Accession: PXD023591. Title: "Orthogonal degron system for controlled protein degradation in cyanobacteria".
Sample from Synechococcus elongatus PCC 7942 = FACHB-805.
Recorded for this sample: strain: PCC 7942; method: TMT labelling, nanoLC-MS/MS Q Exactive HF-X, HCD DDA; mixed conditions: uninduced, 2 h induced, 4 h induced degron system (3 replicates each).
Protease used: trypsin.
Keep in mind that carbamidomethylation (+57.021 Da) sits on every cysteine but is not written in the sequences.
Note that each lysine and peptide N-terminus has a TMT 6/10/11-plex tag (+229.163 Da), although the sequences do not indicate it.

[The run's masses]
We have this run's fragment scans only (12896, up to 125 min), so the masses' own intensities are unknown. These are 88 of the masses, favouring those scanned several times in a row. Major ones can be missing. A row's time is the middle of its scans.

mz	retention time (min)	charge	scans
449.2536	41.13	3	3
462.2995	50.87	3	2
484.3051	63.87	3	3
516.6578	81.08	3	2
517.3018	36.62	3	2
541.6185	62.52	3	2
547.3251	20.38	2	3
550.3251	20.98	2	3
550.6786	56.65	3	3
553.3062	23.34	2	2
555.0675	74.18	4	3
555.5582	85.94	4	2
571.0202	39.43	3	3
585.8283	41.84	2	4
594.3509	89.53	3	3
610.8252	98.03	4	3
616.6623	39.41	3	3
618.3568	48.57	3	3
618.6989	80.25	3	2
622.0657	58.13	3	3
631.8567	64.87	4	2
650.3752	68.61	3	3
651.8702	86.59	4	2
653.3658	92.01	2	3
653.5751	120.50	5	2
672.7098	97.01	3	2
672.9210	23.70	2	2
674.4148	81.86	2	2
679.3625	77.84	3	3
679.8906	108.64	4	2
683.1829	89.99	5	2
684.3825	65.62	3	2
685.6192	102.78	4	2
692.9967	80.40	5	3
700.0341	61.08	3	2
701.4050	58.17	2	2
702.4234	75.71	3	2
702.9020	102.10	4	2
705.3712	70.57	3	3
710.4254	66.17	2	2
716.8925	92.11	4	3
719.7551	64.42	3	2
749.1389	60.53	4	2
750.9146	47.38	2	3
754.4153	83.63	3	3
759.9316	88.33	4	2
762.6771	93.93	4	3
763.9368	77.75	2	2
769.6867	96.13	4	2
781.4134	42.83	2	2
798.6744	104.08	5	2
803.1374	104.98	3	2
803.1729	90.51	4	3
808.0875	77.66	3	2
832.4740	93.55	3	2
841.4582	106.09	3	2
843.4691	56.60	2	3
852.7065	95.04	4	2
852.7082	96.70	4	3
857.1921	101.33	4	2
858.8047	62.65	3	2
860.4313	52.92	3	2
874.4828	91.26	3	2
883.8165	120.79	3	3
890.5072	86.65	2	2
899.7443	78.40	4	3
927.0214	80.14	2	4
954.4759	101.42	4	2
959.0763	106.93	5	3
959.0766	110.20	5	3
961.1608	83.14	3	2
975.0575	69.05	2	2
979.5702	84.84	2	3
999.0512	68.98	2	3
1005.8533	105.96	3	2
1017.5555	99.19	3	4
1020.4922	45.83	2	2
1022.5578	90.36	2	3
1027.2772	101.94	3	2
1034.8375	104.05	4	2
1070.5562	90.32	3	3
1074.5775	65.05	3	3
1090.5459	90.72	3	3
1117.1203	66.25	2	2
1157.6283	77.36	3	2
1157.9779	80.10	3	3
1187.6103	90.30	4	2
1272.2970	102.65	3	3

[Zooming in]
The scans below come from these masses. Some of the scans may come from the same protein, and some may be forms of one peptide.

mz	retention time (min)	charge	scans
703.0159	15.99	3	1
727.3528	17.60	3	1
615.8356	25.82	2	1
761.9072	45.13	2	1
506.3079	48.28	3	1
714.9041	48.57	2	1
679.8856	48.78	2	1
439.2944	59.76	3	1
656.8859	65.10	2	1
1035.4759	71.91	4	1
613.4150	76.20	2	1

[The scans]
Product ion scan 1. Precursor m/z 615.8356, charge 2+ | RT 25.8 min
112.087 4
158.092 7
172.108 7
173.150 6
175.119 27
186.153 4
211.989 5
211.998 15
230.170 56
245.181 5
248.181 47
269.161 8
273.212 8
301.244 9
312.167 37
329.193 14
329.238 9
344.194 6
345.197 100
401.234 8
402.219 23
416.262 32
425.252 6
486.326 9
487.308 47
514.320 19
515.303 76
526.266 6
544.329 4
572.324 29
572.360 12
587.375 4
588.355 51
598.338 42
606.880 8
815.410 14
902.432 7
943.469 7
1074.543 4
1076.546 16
Assigned peaks: 175.119 y(1) +R | 416.262 y(4) +AGL | 902.432 y(9) | 329.238 b(1) +V | 514.320 b(3) +AN | 815.410 b(6) +EGD | 943.469 b(8) +AG | 158.092 y(1)-NH3 | 301.244 a(1) | 486.326 a(3) | 112.087 immonium R-NH3 | 230.170 whole tag
Best match: VANEGDAGLR (99%)

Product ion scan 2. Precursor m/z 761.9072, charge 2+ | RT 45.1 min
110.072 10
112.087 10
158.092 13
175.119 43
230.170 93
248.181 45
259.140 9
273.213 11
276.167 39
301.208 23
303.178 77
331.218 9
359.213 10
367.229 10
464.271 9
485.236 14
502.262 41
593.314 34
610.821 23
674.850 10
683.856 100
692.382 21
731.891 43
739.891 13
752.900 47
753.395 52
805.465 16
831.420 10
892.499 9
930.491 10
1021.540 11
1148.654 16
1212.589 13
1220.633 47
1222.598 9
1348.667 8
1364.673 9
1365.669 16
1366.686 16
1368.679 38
Assigned peaks: 175.119 y(1) +R | 276.167 y(2) +T | 502.262 y(4) +PE | 831.420 y(7) +LSE | 930.491 y(8) +V | 1222.598 y(10) +YE | 301.208 b(1) +A | 464.271 b(2) +Y | 593.314 b(3) +E | 692.382 b(4) +V | 805.465 b(5) +L | 892.499 b(6) +S | 1021.540 b(7) +E | 158.092 y(1)-NH3 | 259.140 y(2)-NH3 | 485.236 y(4)-NH3 | 273.213 a(1) | 752.900 p-H2O++ | 753.395 p-NH3++ | 112.087 immonium R-NH3 | 230.170 whole tag
Best match: AYEVLSEPETR (99%)

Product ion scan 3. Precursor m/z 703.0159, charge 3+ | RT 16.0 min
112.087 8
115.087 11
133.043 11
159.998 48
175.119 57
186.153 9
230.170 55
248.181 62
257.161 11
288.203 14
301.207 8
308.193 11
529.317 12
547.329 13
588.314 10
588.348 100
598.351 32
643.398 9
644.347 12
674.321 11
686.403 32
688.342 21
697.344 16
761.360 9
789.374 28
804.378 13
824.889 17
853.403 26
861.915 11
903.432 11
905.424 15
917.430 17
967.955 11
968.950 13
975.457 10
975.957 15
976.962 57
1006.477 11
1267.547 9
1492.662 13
Assigned peaks: 175.119 y(1) +R | 644.347 y(7) | 804.378 y(8) +C | 905.424 y(9) +T | 1006.477 y(10) +T | 1267.547 y(12) +TC | 1492.662 y(14) +PQ | 301.207 b(1) +A | 308.193 b(4)++ +GTR | 789.374 b(13)++ | 824.889 b(14)++ +A | 853.403 b(15)++ +G | 917.430 b(16)++ +Q | 257.161 y(2)-NH3 | 598.351 b(4)-NH3 | 697.344 p-NH3+++ | 112.087 immonium R-NH3 | 133.043 immonium C(cam) | 230.170 whole tag
Best match: AGTRPQTCTTCGGAGQVR (99%)

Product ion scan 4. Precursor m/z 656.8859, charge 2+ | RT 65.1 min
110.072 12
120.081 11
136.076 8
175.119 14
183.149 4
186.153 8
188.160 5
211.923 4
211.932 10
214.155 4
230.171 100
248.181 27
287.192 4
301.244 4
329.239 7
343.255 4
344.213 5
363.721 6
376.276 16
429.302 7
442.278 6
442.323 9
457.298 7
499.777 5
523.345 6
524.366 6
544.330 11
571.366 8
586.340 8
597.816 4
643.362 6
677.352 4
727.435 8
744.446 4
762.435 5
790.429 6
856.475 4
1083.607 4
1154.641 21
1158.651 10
Assigned peaks: 376.276 y(1) +K | 523.345 y(2) +F | 727.435 y(4) +GF | 856.475 y(5) +E | 287.192 b(1) +G | 344.213 b(2) +G | 457.298 b(3) +I | 586.340 b(4) +E | 643.362 b(5) +G | 790.429 b(6) +F | 429.302 a(3) | 762.435 a(6) | 120.081 immonium F | 230.171 whole tag
Best match: GGIEGFFK (99%)

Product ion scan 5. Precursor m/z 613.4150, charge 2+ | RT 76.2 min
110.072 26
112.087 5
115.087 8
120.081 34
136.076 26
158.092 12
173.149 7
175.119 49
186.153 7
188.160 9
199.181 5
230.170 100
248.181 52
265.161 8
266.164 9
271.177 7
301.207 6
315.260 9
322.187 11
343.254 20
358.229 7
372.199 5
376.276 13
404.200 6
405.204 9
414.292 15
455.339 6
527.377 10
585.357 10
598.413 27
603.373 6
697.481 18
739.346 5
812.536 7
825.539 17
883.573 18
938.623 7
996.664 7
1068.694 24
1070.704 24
Assigned peaks: 175.119 y(1) +R | 812.536 y(7) | 883.573 y(8) +A | 343.254 b(1) +L | 414.292 b(2) +A | 527.377 b(3) +L | 598.413 b(4) +A | 697.481 b(5) +V | 825.539 b(6) +Q | 938.623 b(7) +L | 158.092 y(1)-NH3 | 271.177 y(2)-NH3 | 315.260 a(1) | 112.087 immonium R-NH3 | 230.170 whole tag
Best match: LALAVQLIR (99%)

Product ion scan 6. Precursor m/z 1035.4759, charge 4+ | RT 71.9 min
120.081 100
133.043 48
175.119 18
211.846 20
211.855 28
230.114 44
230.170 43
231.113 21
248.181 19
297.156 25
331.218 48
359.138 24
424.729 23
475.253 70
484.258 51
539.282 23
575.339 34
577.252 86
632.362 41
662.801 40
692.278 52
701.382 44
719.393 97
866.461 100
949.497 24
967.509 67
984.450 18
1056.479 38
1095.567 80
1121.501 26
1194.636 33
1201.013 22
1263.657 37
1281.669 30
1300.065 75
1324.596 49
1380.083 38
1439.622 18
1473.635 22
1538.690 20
Assigned peaks: 175.119 y(1) +R | 577.252 y(6) | 692.278 y(7) +D | 1324.596 y(10) +KCD | 662.801 y(10)++ | 1439.622 y(11) +D | 1538.690 y(12) +V | 984.450 y(16)++ | 1056.479 y(18)++ +GS | 1201.013 y(20)++ +CE | 1300.065 y(22)++ +PT | 1380.083 y(23)++ +C | 331.218 b(1) +T | 575.339 b(3) +PF | 632.362 b(4) +G | 719.393 b(5) +S | 866.461 b(6) +F | 967.509 b(7) +T | 1095.567 b(8) +Q | 1194.636 b(9) +V | 1281.669 b(10) +S | 701.382 b(5)-H2O | 949.497 b(7)-H2O | 1263.657 b(10)-H2O | 230.114 TQ internal | 359.138 CPT internal | 120.081 immonium F | 133.043 immonium C(cam) | 230.170 whole tag
Best match: TPFGSFTQVSVCPTCEGSGQMIVDKCDDCGGAGR (99%)

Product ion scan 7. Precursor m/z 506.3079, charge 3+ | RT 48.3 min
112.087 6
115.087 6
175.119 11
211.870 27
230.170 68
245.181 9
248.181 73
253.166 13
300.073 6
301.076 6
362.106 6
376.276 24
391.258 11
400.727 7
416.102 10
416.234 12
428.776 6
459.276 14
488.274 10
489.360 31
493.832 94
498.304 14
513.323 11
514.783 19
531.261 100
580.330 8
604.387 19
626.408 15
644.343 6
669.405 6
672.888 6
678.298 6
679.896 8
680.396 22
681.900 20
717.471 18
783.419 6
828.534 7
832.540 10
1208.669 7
Assigned peaks: 376.276 y(1) +K | 489.360 y(2) +L | 245.181 y(2)++ | 604.387 y(3) +D | 717.471 y(4) +L | 493.832 y(6)++ +LR | 416.234 b(2) +GE | 531.261 b(3) +D | 644.343 b(4) +L | 400.727 b(5)++ +R | 514.783 b(7)++ +LD | 428.776 y(5)-NH3++ | 783.419 b(5)-NH3 | 498.304 DLRL internal | 112.087 immonium R-NH3 | 230.170 whole tag
Best match: GEDLRLDLK (99%)

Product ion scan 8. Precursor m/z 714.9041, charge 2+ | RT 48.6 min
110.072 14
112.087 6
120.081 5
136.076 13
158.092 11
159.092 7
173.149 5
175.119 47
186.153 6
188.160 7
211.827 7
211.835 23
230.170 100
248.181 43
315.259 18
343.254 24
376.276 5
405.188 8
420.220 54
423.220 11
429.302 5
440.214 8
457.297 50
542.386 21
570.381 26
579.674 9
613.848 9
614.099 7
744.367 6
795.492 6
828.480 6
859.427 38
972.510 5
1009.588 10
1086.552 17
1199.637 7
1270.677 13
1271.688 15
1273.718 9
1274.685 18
Assigned peaks: 175.119 y(1) +R | 420.220 y(4) +SGT | 859.427 y(9) | 972.510 y(10) +I | 1086.552 y(11) +N | 343.254 b(1) +I | 457.297 b(2) +N | 570.381 b(3) +I | 795.492 b(6) +PAG | 1009.588 b(8) +VD | 158.092 y(1)-NH3 | 744.367 y(8)-H2O | 315.259 a(1) | 429.302 a(2) | 542.386 a(3) | 440.214 PAGVD internal | 112.087 immonium R-NH3 | 230.170 whole tag
Best match: INIPAGVDSGTR (99%)

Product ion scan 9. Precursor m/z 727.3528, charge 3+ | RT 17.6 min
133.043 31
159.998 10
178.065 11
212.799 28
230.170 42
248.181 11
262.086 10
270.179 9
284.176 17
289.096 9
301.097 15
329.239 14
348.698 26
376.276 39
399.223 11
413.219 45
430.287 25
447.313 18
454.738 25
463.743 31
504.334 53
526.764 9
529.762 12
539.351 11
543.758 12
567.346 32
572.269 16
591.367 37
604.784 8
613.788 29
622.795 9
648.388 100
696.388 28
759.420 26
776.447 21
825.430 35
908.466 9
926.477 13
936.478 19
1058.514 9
Assigned peaks: 376.276 y(1) +K | 447.313 y(2) +A | 504.334 y(3) +G | 591.367 y(4) +S | 648.388 y(5) +G | 776.447 y(6) +Q | 936.478 y(7) +C | 329.239 b(1) +V | 430.287 b(2) +T | 567.346 b(3) +H | 284.176 b(3)++ | 696.388 b(4) +E | 348.698 b(4)++ | 825.430 b(5) +E | 413.219 b(5)++ | 926.477 b(6) +T | 463.743 b(6)++ | 543.758 b(7)++ +C | 572.269 b(8)++ +G | 622.795 b(9)++ +T | 759.420 y(6)-NH3 | 908.466 b(6)-H2O | 454.738 b(6)-H2O++ | 613.788 b(9)-H2O++ | 539.351 a(3) | 262.086 TC internal | 289.096 CQ internal | 133.043 immonium C(cam) | 230.170 whole tag
Best match: VTHEETCGTCQGSGAK (99%)

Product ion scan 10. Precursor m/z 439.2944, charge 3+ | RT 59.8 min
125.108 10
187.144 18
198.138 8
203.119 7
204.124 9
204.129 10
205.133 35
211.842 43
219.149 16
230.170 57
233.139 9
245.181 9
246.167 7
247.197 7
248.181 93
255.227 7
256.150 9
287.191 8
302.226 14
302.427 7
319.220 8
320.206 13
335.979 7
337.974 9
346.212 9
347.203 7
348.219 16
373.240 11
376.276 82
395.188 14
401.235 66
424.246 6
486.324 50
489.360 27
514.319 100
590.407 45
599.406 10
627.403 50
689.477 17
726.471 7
Assigned peaks: 376.276 y(1) +K | 489.360 y(2) +I | 245.181 y(2)++ | 590.407 y(3) +T | 689.477 y(4) +V | 287.191 b(1) +G | 401.235 b(2) +N | 514.319 b(3) +L | 627.403 b(4) +L | 726.471 b(5) +V | 373.240 a(2) | 486.324 a(3) | 599.406 a(4) | 230.170 whole tag
Best match: GNLLVTIK (99%)

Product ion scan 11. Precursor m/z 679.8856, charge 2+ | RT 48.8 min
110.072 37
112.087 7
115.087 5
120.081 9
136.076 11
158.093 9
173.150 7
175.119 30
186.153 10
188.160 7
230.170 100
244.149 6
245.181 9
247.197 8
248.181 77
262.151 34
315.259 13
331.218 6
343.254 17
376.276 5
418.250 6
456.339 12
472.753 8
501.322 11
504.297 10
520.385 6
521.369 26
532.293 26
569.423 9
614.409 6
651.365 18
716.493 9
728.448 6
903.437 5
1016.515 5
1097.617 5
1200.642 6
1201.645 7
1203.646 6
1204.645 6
Assigned peaks: 175.119 y(1) +R | 262.151 y(2) +S | 903.437 y(7) | 1016.515 y(8) +I | 343.254 b(1) +L | 456.339 b(2) +I | 569.423 b(3) +L | 716.493 b(4) +F | 1097.617 b(7) +HED | 158.093 y(1)-NH3 | 315.259 a(1) | 110.072 immonium H | 112.087 immonium R-NH3 | 120.081 immonium F | 230.170 whole tag
Best match: LILFHEDSR (99%)

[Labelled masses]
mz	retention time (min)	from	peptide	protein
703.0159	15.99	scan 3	AGTRPQTCTTCGGAGQVR	dnaJ
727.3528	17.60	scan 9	VTHEETCGTCQGSGAK	dnaJ
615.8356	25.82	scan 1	VANEGDAGLR	dnaJ
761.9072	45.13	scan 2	AYEVLSEPETR	dnaJ
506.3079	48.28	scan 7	GEDLRLDLK	dnaJ
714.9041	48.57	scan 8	INIPAGVDSGTR	dnaJ
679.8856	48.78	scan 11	LILFHEDSR	groEL2
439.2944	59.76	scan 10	GNLLVTIK	dnaJ
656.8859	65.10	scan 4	GGIEGFFK	dnaJ
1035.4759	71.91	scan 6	TPFGSFTQVSVCPTCEGSGQMIVDKCDDCGGAGR	dnaJ
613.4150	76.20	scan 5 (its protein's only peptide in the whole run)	LALAVQLIR	ATPase (Q31QS7) (rests on one peptide)

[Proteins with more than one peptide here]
- Scans 1, 2, 3, 4, 6, 7, 8, 9 and 10: 9 peptides of Chaperone protein DnaJ (dnaJ, Q5N0G1). These scans cover residues 51-61, 118-126, 142-175, 180-213, 222-233, 236-245, 328-335 and 364-371 of its 376 residues.